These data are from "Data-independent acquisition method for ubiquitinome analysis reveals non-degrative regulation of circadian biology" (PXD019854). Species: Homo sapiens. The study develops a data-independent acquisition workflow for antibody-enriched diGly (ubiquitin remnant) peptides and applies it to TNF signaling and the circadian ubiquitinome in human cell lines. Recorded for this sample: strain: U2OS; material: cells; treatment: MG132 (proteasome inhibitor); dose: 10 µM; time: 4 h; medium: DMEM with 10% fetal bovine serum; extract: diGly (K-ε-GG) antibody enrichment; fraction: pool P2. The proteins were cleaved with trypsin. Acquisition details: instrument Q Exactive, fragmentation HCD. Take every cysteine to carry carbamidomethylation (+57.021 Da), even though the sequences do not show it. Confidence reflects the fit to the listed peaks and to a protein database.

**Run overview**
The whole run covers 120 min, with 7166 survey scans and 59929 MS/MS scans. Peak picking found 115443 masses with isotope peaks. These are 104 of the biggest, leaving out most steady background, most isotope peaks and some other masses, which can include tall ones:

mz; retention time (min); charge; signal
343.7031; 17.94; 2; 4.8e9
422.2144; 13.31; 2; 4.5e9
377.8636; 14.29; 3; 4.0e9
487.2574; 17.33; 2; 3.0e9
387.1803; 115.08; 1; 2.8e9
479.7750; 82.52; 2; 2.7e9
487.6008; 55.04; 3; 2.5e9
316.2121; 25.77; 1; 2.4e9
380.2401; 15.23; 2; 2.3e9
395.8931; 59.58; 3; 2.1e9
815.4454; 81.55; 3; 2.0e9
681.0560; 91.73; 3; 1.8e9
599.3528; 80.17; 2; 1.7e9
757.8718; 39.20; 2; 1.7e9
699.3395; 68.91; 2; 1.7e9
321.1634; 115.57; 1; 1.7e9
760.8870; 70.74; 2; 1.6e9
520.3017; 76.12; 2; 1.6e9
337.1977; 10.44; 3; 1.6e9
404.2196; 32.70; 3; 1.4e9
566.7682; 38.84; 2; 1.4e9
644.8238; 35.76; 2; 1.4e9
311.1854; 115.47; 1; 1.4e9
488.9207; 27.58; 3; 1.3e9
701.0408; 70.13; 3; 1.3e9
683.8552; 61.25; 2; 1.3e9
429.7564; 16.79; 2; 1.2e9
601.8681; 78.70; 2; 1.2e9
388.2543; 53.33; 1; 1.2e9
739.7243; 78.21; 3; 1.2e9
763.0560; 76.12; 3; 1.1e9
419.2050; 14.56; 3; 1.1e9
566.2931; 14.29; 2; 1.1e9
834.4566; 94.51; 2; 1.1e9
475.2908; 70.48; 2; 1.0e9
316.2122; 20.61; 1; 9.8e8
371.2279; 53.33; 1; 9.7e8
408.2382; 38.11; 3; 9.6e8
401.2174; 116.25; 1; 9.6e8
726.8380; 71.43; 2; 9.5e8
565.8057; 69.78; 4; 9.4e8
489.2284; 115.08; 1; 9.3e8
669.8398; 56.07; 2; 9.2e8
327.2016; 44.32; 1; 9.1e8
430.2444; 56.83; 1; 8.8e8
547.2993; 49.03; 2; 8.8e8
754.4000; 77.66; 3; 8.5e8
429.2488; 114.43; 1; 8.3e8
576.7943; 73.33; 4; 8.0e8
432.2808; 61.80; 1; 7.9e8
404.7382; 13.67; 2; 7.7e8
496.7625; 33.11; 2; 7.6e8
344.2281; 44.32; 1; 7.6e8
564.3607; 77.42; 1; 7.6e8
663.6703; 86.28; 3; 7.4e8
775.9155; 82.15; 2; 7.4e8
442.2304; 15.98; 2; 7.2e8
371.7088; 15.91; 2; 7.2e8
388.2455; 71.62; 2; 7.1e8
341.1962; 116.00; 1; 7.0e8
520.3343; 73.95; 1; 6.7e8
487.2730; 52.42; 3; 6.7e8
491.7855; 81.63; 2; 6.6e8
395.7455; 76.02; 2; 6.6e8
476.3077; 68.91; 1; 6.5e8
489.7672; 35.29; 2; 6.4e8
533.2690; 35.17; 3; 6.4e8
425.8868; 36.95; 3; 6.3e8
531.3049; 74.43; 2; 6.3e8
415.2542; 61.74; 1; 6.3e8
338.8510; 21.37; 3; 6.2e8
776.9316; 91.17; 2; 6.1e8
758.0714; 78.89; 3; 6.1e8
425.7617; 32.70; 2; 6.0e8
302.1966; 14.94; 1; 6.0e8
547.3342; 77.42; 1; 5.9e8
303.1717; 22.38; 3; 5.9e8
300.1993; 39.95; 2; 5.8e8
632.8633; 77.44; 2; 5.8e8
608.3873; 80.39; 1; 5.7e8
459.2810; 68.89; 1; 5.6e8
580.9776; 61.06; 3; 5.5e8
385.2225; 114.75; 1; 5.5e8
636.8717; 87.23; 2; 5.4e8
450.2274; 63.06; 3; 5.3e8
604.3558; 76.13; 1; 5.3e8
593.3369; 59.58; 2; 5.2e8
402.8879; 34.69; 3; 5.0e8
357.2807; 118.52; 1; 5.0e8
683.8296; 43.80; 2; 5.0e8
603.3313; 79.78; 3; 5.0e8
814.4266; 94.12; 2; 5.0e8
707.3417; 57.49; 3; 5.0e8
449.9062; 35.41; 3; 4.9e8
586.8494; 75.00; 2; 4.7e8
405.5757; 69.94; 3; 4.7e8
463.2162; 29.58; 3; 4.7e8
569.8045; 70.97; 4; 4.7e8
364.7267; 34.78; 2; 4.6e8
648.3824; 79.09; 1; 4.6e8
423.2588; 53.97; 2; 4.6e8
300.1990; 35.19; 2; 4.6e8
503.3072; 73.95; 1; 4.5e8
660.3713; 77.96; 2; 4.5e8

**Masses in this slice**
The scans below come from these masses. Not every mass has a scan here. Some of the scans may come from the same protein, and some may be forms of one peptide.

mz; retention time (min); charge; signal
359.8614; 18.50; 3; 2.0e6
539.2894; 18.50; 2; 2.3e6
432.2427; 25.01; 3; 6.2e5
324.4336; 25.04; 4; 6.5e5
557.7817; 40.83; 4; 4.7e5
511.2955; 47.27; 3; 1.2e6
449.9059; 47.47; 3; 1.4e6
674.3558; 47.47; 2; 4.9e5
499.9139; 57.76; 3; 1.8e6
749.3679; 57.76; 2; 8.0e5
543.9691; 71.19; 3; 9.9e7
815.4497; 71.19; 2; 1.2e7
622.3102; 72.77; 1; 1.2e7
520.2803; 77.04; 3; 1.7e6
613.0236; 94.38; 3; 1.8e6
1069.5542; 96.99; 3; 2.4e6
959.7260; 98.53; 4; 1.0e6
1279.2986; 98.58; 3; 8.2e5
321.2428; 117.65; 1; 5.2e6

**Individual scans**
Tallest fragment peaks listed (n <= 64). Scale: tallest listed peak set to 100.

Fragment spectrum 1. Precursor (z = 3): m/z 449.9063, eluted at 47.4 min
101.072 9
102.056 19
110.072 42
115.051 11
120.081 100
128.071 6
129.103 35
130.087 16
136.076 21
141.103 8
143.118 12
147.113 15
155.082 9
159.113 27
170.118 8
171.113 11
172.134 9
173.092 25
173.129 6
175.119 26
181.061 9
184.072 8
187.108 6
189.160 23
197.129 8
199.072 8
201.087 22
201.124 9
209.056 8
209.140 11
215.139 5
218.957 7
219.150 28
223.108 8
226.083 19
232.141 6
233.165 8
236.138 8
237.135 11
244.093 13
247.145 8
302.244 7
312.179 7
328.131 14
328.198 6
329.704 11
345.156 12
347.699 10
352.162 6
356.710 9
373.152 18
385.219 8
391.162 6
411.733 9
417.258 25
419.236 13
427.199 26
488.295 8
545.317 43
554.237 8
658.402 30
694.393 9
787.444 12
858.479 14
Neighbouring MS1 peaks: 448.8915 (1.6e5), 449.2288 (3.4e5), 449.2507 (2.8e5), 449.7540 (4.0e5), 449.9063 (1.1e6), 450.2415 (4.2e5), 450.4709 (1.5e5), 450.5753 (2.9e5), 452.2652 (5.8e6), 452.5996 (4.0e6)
Peak assignments: {"175.119": "y1 +R", "417.258": "y2 +K(gg)", "545.317": "y3 +Q", "658.402": "y4 +I", "329.704": "y4^2", "787.444": "y5 +E", "858.479": "y6 +A", "244.093": "b2 +EN", "391.162": "b3 +F", "385.219": "y5-H2O^2", "226.083": "b2-H2O", "373.152": "b3-H2O", "102.056": "a1", "101.072": "imm Q", "120.081": "imm F"}
Top hit: ENFVAEIQK(gg)R - 99%
Protein: Histidine--tRNA ligase, mitochondrial (HARS2, P49590)

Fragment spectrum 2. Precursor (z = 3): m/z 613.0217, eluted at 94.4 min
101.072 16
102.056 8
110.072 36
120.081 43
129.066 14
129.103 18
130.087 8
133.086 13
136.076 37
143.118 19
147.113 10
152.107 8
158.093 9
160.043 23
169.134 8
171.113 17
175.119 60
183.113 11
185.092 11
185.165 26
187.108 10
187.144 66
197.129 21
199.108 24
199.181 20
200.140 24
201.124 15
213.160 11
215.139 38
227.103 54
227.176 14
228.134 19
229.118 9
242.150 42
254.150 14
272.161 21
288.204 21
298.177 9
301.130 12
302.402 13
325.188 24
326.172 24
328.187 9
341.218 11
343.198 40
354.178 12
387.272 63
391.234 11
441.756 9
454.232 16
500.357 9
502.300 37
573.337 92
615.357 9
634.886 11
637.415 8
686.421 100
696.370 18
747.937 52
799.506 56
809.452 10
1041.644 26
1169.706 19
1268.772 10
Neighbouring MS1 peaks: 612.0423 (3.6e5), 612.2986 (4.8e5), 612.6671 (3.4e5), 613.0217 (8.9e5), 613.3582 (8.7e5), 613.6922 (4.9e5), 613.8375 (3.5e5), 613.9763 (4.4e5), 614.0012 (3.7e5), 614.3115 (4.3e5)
Peak assignments: {"175.119": "y1 +R", "288.204": "y2 +I", "387.272": "y3 +V", "502.300": "y4 +D", "573.337": "y5 +A", "686.421": "y6 +I", "799.506": "y7 +I", "1041.644": "y8 +K(gg)", "1169.706": "y9 +Q", "1268.772": "y10 +V", "634.886": "y10^2", "747.937": "y12^2 +PE", "129.066": "b2 +AG", "242.150": "b3 +L", "343.198": "b4 +T", "158.093": "y1-NH3", "325.188": "b4-H2O", "101.072": "a2", "143.118": "int(GL-CO)", "171.113": "int(GL)", "185.165": "int(VI-CO)", "187.144": "int(LT-CO)", "197.129": "int(LT-H2O)", "199.108": "int(TP)", "199.181": "int(II-CO)", "200.140": "int(VQ-CO)", "201.124": "int(EV-CO)", "213.160": "int(VI)", "215.139": "int(LT)", "227.103": "int(PE)", "227.176": "int(II)", "228.134": "int(VQ)", "229.118": "int(EV)", "254.150": "int(GLT-H2O)", "272.161": "int(GLT)", "326.172": "int(PEV)", "328.187": "int(DVI)", "454.232": "int(PEVQ)", "696.370": "int(PEVQK(gg))", "809.452": "int(PEVQK(gg)I)", "102.056": "imm E"}
Top hit: AGLTPEVQK(gg)IIADVIR - 99%
Protein: Bifunctional 3'-5' exonuclease/ATP-dependent helicase WRN (WRN, Q14191)

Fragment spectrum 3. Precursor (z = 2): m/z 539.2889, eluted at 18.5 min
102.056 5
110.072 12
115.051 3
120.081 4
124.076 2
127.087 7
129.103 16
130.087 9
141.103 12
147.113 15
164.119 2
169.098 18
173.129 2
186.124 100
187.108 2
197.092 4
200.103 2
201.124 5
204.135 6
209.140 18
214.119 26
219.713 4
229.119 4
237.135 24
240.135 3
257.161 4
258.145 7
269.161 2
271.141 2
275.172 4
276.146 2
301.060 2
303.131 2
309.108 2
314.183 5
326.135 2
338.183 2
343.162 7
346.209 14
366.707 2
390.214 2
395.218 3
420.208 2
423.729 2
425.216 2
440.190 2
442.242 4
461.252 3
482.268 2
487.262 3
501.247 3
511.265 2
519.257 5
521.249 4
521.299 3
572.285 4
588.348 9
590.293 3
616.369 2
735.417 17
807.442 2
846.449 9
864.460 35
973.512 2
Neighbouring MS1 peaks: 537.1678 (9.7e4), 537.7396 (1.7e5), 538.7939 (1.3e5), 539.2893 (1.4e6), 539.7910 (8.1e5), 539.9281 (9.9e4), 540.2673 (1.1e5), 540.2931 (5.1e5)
Peak assignments: {"147.113": "y1 +K", "275.172": "y2 +Q", "346.209": "y3 +A", "588.348": "y4 +K(gg)", "735.417": "y5 +F", "864.460": "y6 +E", "482.268": "y7^2 +V", "214.119": "b2 +NV", "343.162": "b3 +E", "129.103": "y1-H2O", "130.087": "y1-NH3", "257.161": "y2-H2O", "258.145": "y2-NH3", "846.449": "y6-H2O", "423.729": "y6-H2O^2", "197.092": "b2-NH3", "326.135": "b3-NH3", "186.124": "a2", "200.103": "int(AQ)", "201.124": "int(VE-CO)", "229.119": "int(VE)", "314.183": "int(K(gg)A)", "390.214": "int(FK(gg))", "442.242": "int(K(gg)AQ)", "461.252": "int(FK(gg)A)", "501.247": "int(EFK(gg)-H2O)", "519.257": "int(EFK(gg))", "590.293": "int(EFK(gg)A)", "102.056": "imm E", "120.081": "imm F"}
Top hit: NVEFK(gg)AQK - 99%
Protein: CASP8 and FADD-like apoptosis regulator (CFLAR, O15519)

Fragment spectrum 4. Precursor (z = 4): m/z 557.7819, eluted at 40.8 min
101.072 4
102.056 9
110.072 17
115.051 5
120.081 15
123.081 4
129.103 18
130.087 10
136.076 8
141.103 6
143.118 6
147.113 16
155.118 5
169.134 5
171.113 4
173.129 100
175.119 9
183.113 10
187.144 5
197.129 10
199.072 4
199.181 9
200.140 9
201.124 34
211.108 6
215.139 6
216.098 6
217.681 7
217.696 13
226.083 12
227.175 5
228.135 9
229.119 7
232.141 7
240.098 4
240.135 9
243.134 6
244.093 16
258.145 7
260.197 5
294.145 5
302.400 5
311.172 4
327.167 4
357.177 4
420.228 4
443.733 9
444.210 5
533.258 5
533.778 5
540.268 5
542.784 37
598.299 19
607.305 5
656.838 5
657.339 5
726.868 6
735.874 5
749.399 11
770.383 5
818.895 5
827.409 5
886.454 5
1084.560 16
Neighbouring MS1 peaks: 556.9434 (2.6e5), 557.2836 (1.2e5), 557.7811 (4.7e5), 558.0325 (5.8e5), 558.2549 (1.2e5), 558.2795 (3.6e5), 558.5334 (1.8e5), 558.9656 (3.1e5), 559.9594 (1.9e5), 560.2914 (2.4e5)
Peak assignments: {"147.113": "y1 +K", "260.197": "y2 +L", "420.228": "y3 +C", "749.399": "y5 +SK(gg)", "886.454": "y6 +H", "443.733": "y6^2", "1084.560": "y8 +PT", "542.784": "y8^2", "607.305": "y9^2 +E", "656.838": "y10^2 +V", "735.874": "y12^2 +GT", "201.124": "b2 +SL", "444.210": "b4 +EN", "129.103": "y1-H2O", "130.087": "y1-NH3", "533.778": "y8-H2O^2", "598.299": "y9-H2O^2", "726.868": "y12-H2O^2", "770.383": "y13-H2O^2", "827.409": "y14-H2O^2", "183.113": "b2-H2O", "540.268": "b5-NH3", "173.129": "a2", "200.140": "int(NL-CO)", "211.108": "int(VE-H2O)", "215.139": "int(LE-CO)", "216.098": "int(EN-CO)", "226.083": "int(EN-H2O)", "228.135": "int(NL)", "229.119": "int(VE)", "240.135": "int(GTV-H2O)", "243.134": "int(LE)", "244.093": "int(EN)", "258.145": "int(GTV)", "357.177": "int(LEN)", "102.056": "imm E", "110.072": "imm H", "657.339": "y10^2 13C"}
Top hit: SLENLNSGTVEPTHSK(gg)CLK - 99%
Protein: Bifunctional 3'-5' exonuclease/ATP-dependent helicase WRN (WRN, Q14191)

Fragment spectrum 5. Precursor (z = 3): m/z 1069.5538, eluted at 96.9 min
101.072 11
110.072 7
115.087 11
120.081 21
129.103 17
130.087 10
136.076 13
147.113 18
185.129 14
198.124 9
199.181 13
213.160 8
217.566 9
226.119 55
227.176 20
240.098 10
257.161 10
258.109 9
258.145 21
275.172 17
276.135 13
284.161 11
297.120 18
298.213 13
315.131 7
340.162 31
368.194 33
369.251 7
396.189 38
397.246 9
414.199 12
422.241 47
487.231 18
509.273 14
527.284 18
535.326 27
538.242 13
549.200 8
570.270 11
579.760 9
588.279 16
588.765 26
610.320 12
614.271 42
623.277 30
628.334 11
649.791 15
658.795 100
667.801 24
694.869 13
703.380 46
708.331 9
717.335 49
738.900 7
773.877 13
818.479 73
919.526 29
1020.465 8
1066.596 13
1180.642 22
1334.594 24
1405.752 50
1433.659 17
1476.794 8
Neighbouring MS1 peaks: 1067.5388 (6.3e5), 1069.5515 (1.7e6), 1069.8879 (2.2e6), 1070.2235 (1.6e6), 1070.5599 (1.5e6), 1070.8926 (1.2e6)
Peak assignments: {"147.113": "y1 +K", "275.172": "y2 +Q", "422.241": "y3 +F", "535.326": "y4 +I", "818.479": "y7 +PSV", "919.526": "y8 +T", "1066.596": "y9 +F", "1180.642": "y10 +N", "1405.752": "y12 +PQ", "703.380": "y12^2", "1476.794": "y13 +A", "738.900": "y13^2", "258.109": "b2 +EQ", "315.131": "b3 +G", "414.199": "b4 +V", "527.284": "b5 +L", "628.334": "b6 +T", "1334.594": "b13", "1433.659": "b14 +V", "129.103": "y1-H2O", "130.087": "y1-NH3", "257.161": "y2-H2O", "258.145": "y2-NH3", "694.869": "y12-NH3^2", "240.098": "b2-H2O", "297.120": "b3-H2O", "396.189": "b4-H2O", "509.273": "b5-H2O", "610.320": "b6-H2O", "185.129": "int(IA)", "198.124": "int(PQ-CO)", "199.181": "int(II-CO)", "213.160": "int(VL)", "226.119": "int(PQ)", "227.176": "int(II)", "276.135": "int(FQ)", "284.161": "int(PSV)", "298.213": "int(IIA)", "340.162": "int(PQN)", "368.194": "int(AAPQ)", "369.251": "int(IIAA)", "397.246": "int(PSVI)", "487.231": "int(PQNF)", "588.279": "int(PQNFT)", "101.072": "imm Q", "120.081": "imm F"}
Top hit: EQGVLTGM(ox)NETSAVIIAAPQNFTPSVIFQK - 99%
Protein: AP-3 complex subunit beta-1 (AP3B1, O00203)

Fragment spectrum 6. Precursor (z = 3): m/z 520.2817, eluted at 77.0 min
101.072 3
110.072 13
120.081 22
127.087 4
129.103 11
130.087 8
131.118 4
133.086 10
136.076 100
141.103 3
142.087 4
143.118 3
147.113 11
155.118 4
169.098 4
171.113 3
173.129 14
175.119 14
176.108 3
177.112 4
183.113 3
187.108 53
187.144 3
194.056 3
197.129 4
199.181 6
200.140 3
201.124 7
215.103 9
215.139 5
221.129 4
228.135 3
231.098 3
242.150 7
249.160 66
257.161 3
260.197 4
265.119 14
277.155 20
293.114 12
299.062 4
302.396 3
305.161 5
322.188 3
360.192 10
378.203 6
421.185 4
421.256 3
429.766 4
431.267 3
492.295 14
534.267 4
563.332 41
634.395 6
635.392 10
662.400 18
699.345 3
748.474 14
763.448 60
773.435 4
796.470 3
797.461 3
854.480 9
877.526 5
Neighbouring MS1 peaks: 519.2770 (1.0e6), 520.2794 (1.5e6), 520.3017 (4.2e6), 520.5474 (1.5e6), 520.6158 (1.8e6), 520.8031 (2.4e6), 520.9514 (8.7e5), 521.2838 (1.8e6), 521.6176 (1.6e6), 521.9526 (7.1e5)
Peak assignments: {"147.113": "y1 +K", "260.197": "y2 +I", "187.144": "y3^2 +L", "634.395": "y6 +GFG", "797.461": "y7 +Y", "854.480": "y8 +G", "215.103": "b2 +DV", "129.103": "y1-H2O", "130.087": "y1-NH3", "187.108": "a2", "431.267": "int(FGLI)", "120.081": "imm F", "136.076": "imm Y"}
Top hit: DVFTK(gg)GYGFGLIK - 99%
Protein: Non-selective voltage-gated ion channel VDAC1 (VDAC1, P21796)
Likely interfering peptide: YLTVAAVFR (2+), giving y1 175.119, b2 277.155, y2 322.188, b3 378.203, y3 421.256, y4 492.295, y5 563.332, y6 662.400, y7 763.448

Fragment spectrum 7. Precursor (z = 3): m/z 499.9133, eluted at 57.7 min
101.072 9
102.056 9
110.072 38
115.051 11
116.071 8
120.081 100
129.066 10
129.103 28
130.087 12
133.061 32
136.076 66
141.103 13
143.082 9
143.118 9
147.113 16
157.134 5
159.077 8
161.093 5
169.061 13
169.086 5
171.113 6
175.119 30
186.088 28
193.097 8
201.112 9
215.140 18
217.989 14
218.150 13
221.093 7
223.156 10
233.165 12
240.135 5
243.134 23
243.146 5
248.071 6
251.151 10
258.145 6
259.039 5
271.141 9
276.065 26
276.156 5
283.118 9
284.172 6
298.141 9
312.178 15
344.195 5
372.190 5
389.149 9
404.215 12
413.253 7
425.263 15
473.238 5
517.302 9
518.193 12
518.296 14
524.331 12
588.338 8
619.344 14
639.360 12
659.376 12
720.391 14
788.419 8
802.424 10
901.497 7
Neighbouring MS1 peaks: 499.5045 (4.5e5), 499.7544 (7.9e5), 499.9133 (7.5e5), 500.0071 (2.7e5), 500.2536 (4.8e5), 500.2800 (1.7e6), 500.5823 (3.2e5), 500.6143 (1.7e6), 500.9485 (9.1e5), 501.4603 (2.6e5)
Peak assignments: {"147.113": "y1 +K", "276.156": "y2 +E", "518.296": "y3 +K(gg)", "619.344": "y4 +T", "720.391": "y5 +T", "276.065": "b2 +DC", "389.149": "b3 +I", "518.193": "b4 +E", "129.103": "y1-H2O", "130.087": "y1-NH3", "258.145": "y2-H2O", "248.071": "a2", "473.238": "int(TK(gg)E)", "102.056": "imm E", "120.081": "imm F"}
Top hit: DCIELFTTK(gg)EK - 99%
Protein: Ubiquitin carboxyl-terminal hydrolase 15 (USP15, Q9Y4E8)

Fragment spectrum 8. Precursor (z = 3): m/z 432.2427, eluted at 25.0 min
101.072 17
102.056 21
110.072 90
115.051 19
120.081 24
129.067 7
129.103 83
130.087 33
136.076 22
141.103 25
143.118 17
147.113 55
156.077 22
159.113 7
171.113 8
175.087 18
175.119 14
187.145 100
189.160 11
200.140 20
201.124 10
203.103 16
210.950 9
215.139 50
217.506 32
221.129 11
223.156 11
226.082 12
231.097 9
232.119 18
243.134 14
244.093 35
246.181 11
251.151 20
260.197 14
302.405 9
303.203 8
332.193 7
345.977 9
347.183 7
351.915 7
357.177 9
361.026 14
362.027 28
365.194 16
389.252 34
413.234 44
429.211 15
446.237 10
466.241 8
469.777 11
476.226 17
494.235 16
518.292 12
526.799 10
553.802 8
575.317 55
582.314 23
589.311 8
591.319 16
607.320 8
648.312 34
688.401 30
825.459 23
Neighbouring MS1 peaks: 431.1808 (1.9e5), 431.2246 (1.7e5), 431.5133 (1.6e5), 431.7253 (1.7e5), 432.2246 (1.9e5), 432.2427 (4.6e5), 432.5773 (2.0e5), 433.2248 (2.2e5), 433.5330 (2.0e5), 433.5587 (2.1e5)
Peak assignments: {"147.113": "y1 +K", "389.252": "y2 +K(gg)", "518.292": "y3 +E", "575.317": "y4 +G", "688.401": "y5 +I", "825.459": "y6 +H", "413.234": "y6^2", "469.777": "y7^2 +I", "526.799": "y8^2 +N", "591.319": "y9^2 +E", "243.134": "b2 +IE", "357.177": "b3 +N", "607.320": "b5 +IH", "129.103": "y1-H2O", "130.087": "y1-NH3", "582.314": "y9-H2O^2", "589.311": "b5-H2O", "215.139": "a2", "365.194": "int(NIH)", "429.211": "int(GEK(gg))", "494.235": "int(ENIH)", "102.056": "imm E", "110.072": "imm H"}
Top hit: IENIHIGEK(gg)K - 99%
Protein: AP-3 complex subunit beta-1 (AP3B1, O00203)

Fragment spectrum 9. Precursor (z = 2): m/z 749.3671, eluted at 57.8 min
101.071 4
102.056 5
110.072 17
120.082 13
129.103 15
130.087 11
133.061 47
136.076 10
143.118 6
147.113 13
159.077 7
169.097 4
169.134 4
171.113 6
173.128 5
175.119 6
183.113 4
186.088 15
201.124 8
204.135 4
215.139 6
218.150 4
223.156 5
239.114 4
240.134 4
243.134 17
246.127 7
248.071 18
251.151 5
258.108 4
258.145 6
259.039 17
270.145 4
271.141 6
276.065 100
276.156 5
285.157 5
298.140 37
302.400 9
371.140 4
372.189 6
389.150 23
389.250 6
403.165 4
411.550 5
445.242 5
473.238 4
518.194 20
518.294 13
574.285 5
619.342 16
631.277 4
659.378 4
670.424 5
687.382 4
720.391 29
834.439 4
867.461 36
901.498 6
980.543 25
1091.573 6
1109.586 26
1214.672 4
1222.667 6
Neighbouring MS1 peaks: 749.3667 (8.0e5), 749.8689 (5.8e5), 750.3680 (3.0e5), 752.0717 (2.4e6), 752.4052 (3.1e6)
The same neutral mass as scan 7, in a different charge state and at about the same time. Shared peaks include scan 7's b2, b3, b4, y1, y2, y3, y4 and y5.
Peak assignments: {"147.113": "y1 +K", "276.156": "y2 +E", "518.294": "y3 +K(gg)", "619.342": "y4 +T", "720.391": "y5 +T", "867.461": "y6 +F", "980.543": "y7 +L", "1109.586": "y8 +E", "1222.667": "y9 +I", "276.065": "b2 +DC", "389.150": "b3 +I", "518.194": "b4 +E", "631.277": "b5 +L", "129.103": "y1-H2O", "130.087": "y1-NH3", "258.145": "y2-H2O", "1091.573": "y8-H2O", "371.140": "b3-H2O", "248.071": "a2", "215.139": "int(IE-CO)", "243.134": "int(IE)", "372.189": "int(K(gg)E)", "403.165": "int(CIE)", "445.242": "int(TTK(gg))", "473.238": "int(TK(gg)E)", "574.285": "int(TTK(gg)E)", "102.056": "imm E", "120.082": "imm F"}
Top hit: DCIELFTTK(gg)EK - 99%
Protein: Ubiquitin carboxyl-terminal hydrolase 15 (USP15, Q9Y4E8)

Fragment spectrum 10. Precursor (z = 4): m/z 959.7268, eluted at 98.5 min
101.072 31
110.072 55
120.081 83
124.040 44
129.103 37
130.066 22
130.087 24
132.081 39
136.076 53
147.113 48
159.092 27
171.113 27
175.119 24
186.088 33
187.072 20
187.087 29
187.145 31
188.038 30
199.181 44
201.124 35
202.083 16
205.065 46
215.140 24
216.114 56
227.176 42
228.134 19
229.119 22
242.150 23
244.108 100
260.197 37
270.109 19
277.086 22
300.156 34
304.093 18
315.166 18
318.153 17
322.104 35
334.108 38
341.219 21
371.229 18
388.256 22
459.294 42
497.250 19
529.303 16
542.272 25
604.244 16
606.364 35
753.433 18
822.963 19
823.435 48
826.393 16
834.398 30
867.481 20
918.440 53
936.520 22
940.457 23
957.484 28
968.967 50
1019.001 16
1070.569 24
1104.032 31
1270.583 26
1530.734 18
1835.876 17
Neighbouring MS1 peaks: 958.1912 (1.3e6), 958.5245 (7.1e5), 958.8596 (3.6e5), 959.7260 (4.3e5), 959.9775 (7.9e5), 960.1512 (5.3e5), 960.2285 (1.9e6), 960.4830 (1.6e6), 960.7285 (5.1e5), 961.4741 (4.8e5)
Peak assignments: {"147.113": "y1 +K", "260.197": "y2 +I", "388.256": "y3 +Q", "459.294": "y4 +A", "606.364": "y5 +F", "753.433": "y6 +F", "867.481": "y7 +N", "1530.734": "y12", "834.398": "y13^2 +H", "1835.876": "y15 +PA", "918.440": "y15^2", "968.967": "y16^2 +T", "1104.032": "y19^2 +GNV", "1270.583": "y22^2 +GM(ox)E", "244.108": "b2 +GW", "542.272": "b5 +GQL", "957.484": "b9", "1070.569": "b10 +L", "129.103": "y1-H2O", "130.087": "y1-NH3", "371.229": "y3-NH3", "826.393": "b8-H2O", "940.457": "b9-NH3", "216.114": "a2", "171.113": "int(IG)", "186.088": "int(GQ)", "187.072": "int(EG)", "187.145": "int(LT-CO)", "199.181": "int(LL-CO)", "201.124": "int(VT)", "202.083": "int(SN)", "205.065": "int(GM(ox))", "215.140": "int(LT)", "227.176": "int(LL)", "228.134": "int(NL)", "242.150": "int(QL)", "277.086": "int(M(ox)E)", "315.166": "int(SNL)", "334.108": "int(GM(ox)E)", "341.219": "int(NLL)", "101.072": "imm Q", "110.072": "imm H", "120.081": "imm F", "136.076": "imm Y", "159.092": "imm W"}
Top hit: GWGQLTSNLLLIGM(ox)EGNVTPAHYDEQQNFFAQIK - 99%
Protein: Hypoxia-inducible factor 1-alpha inhibitor (HIF1AN, Q9NWT6)

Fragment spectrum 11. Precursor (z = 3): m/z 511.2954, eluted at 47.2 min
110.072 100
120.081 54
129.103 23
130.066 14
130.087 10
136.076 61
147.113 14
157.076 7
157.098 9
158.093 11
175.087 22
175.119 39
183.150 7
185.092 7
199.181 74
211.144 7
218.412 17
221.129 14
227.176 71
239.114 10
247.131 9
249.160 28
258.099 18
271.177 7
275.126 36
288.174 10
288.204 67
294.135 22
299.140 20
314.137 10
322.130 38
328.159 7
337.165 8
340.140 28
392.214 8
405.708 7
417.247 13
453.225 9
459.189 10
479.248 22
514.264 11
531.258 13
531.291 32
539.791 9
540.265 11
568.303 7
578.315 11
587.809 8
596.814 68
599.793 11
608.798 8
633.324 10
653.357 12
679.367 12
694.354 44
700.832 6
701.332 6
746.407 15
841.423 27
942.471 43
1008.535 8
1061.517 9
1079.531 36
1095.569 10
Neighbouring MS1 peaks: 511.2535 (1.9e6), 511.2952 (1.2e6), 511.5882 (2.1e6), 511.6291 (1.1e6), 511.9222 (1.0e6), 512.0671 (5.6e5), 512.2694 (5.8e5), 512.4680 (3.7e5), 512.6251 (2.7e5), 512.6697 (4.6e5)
Peak assignments: {"147.113": "y1 +K", "392.214": "y4 +SGT", "479.248": "y5 +S", "578.315": "y6 +V", "679.367": "y7 +T", "1008.535": "y9 +SK(gg)", "1095.569": "y10 +S", "596.814": "y11^2 +P", "653.357": "y12^2 +L", "227.176": "b2 +LL", "129.103": "y1-H2O", "130.087": "y1-NH3", "587.809": "y11-H2O^2", "199.181": "a2", "514.264": "int(PSSK(gg))"}
Top hit: LLLPSSK(gg)TVSSGTK - 99%
Protein: Bifunctional 3'-5' exonuclease/ATP-dependent helicase WRN (WRN, Q14191)

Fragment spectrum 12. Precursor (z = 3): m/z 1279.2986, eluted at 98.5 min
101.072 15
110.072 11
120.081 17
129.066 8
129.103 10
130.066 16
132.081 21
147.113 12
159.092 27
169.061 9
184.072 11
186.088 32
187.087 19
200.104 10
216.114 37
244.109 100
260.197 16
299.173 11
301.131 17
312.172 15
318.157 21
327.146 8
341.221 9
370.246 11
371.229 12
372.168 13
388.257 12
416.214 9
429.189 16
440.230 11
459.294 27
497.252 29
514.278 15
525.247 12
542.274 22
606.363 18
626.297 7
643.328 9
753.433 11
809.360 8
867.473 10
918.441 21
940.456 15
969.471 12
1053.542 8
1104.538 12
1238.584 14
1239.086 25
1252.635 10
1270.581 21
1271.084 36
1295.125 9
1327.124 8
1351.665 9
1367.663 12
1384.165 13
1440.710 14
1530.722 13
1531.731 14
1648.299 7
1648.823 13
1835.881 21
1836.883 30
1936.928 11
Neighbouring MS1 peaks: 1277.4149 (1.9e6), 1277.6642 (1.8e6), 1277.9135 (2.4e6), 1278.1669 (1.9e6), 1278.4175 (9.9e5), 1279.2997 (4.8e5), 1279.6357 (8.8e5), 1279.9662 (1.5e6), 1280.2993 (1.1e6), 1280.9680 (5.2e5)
The same neutral mass as scan 10, at another charge and at about the same time. Recurring here: that scan's y4, y5, y6, y7, y12, y15, y15^2 and y22^2.
Peak assignments: {"147.113": "y1 +K", "260.197": "y2 +I", "388.257": "y3 +Q", "459.294": "y4 +A", "606.363": "y5 +F", "753.433": "y6 +F", "867.473": "y7 +N", "1252.635": "y10 +EQQ", "1367.663": "y11 +D", "1530.722": "y12 +Y", "1835.881": "y15 +PAH", "918.441": "y15^2", "1936.928": "y16 +T", "1270.581": "y22^2", "1327.124": "y23^2 +I", "244.109": "b2 +GW", "301.131": "b3 +G", "429.189": "b4 +Q", "542.274": "b5 +L", "643.328": "b6 +T", "129.103": "y1-H2O", "370.246": "y3-H2O", "371.229": "y3-NH3", "1238.584": "y22-CH4SO^2", "1295.125": "y23-CH4SO^2", "525.247": "b5-NH3", "626.297": "b6-NH3", "940.456": "b9-NH3", "1053.542": "b10-NH3", "1836.883": "b33-NH3^2", "216.114": "a2", "514.278": "a5", "186.088": "int(GQ)", "200.104": "int(AQ)", "299.173": "int(GQL)", "341.221": "int(NLL)", "372.168": "int(WGQ)", "416.214": "int(LTSN)", "101.072": "imm Q", "110.072": "imm H", "120.081": "imm F", "159.092": "imm W", "1239.086": "y22-CH4SO^2 13C", "1271.084": "y22^2 13C", "1531.731": "y12 13C"}
Top hit: GWGQLTSNLLLIGM(ox)EGNVTPAHYDEQQNFFAQIK - 98%
Protein: Hypoxia-inducible factor 1-alpha inhibitor (HIF1AN, Q9NWT6)

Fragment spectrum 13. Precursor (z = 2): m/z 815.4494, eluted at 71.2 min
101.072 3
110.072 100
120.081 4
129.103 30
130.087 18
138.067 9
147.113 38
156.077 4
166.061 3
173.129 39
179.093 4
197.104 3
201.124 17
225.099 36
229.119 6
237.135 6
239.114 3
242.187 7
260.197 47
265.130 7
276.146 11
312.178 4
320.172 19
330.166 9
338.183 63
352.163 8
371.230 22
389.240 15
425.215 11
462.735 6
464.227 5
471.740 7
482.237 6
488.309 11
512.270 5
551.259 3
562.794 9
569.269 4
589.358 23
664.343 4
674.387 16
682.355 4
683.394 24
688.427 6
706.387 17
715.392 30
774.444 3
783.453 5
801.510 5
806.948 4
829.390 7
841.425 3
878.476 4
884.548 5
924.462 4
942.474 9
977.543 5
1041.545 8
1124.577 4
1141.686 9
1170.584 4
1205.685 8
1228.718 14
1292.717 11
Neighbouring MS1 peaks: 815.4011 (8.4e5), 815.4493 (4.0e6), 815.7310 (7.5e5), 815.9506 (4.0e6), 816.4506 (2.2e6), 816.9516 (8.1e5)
Peak assignments: {"147.113": "y1 +K", "260.197": "y2 +L", "389.240": "y3 +E", "488.309": "y4 +V", "589.358": "y5 +T", "688.427": "y6 +V", "801.510": "y7 +L", "1205.685": "y11", "1292.717": "y12 +S", "715.392": "y13^2 +H", "201.124": "b2 +TV", "338.183": "b3 +H", "425.215": "b4 +S", "482.237": "b5 +G", "569.269": "b6 +S", "682.355": "b7 +L", "829.390": "b8 +M(ox)", "942.474": "b9 +L", "471.740": "b9^2", "1041.545": "b10 +V", "129.103": "y1-H2O", "130.087": "y1-NH3", "242.187": "y2-H2O", "371.230": "y3-H2O", "884.548": "y8-CH4SO", "1141.686": "y11-CH4SO", "1228.718": "y12-CH4SO", "683.394": "y13-CH4SO^2", "706.387": "y13-H2O^2", "320.172": "b3-H2O", "464.227": "b5-H2O", "551.259": "b6-H2O", "664.343": "b7-H2O", "878.476": "b9-CH4SO", "924.462": "b9-H2O", "462.735": "b9-H2O^2", "977.543": "b10-CH4SO", "512.270": "b10-H2O^2", "1124.577": "b11-H2O", "562.794": "b11-H2O^2", "173.129": "a2", "783.453": "parent-CH4SO^2", "197.104": "int(HS-CO)", "225.099": "int(HS)", "229.119": "int(VE)", "237.135": "int(VH)", "330.166": "int(TVE)", "110.072": "imm H"}
Top hit: TVHSGSLM(ox)LVTVELK - 99%
Protein: AP-3 complex subunit beta-1 (AP3B1, O00203)

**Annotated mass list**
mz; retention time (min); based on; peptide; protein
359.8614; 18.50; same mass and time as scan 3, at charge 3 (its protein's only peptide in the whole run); NVEFK(gg)AQK; CFLAR (rests on one peptide)
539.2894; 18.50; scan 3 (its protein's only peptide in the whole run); NVEFK(gg)AQK; CFLAR (rests on one peptide)
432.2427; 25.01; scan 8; IENIHIGEK(gg)K; AP3B1
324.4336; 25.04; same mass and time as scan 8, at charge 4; IENIHIGEK(gg)K; AP3B1
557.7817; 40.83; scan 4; SLENLNSGTVEPTHSK(gg)CLK; WRN
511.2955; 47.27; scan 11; LLLPSSK(gg)TVSSGTK; WRN
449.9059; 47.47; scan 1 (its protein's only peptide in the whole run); ENFVAEIQK(gg)R; HARS2 (rests on one peptide)
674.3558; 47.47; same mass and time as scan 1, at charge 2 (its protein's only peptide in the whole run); ENFVAEIQK(gg)R; HARS2 (rests on one peptide)
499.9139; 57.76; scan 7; DCIELFTTK(gg)EK; USP15
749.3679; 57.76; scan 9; DCIELFTTK(gg)EK; USP15
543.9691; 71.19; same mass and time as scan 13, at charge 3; TVHSGSLM(ox)LVTVELK; AP3B1
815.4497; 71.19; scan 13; TVHSGSLM(ox)LVTVELK; AP3B1
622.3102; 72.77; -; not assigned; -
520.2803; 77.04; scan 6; DVFTK(gg)GYGFGLIK; VDAC1
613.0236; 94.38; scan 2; AGLTPEVQK(gg)IIADVIR; WRN
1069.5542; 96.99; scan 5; EQGVLTGM(ox)NETSAVIIAAPQNFTPSVIFQK; AP3B1
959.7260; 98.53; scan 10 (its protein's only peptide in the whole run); GWGQLTSNLLLIGM(ox)EGNVTPAHYDEQQNFFAQIK; HIF1AN (rests on one peptide)
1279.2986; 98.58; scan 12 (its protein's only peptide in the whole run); GWGQLTSNLLLIGM(ox)EGNVTPAHYDEQQNFFAQIK; HIF1AN (rests on one peptide)
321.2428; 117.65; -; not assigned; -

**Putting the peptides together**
- Scans 2, 4 and 11: 3 peptides of Bifunctional 3'-5' exonuclease/ATP-dependent helicase WRN (WRN, Q14191). These scans cover residues 478-496, 1074-1087 and 1306-1321 of its 1432 residues.
- Scans 5, 8 and 13: 3 peptides of AP-3 complex subunit beta-1 (AP3B1, O00203). These scans cover residues 914-923, 996-1025 and 1049-1063 of its 1094 residues.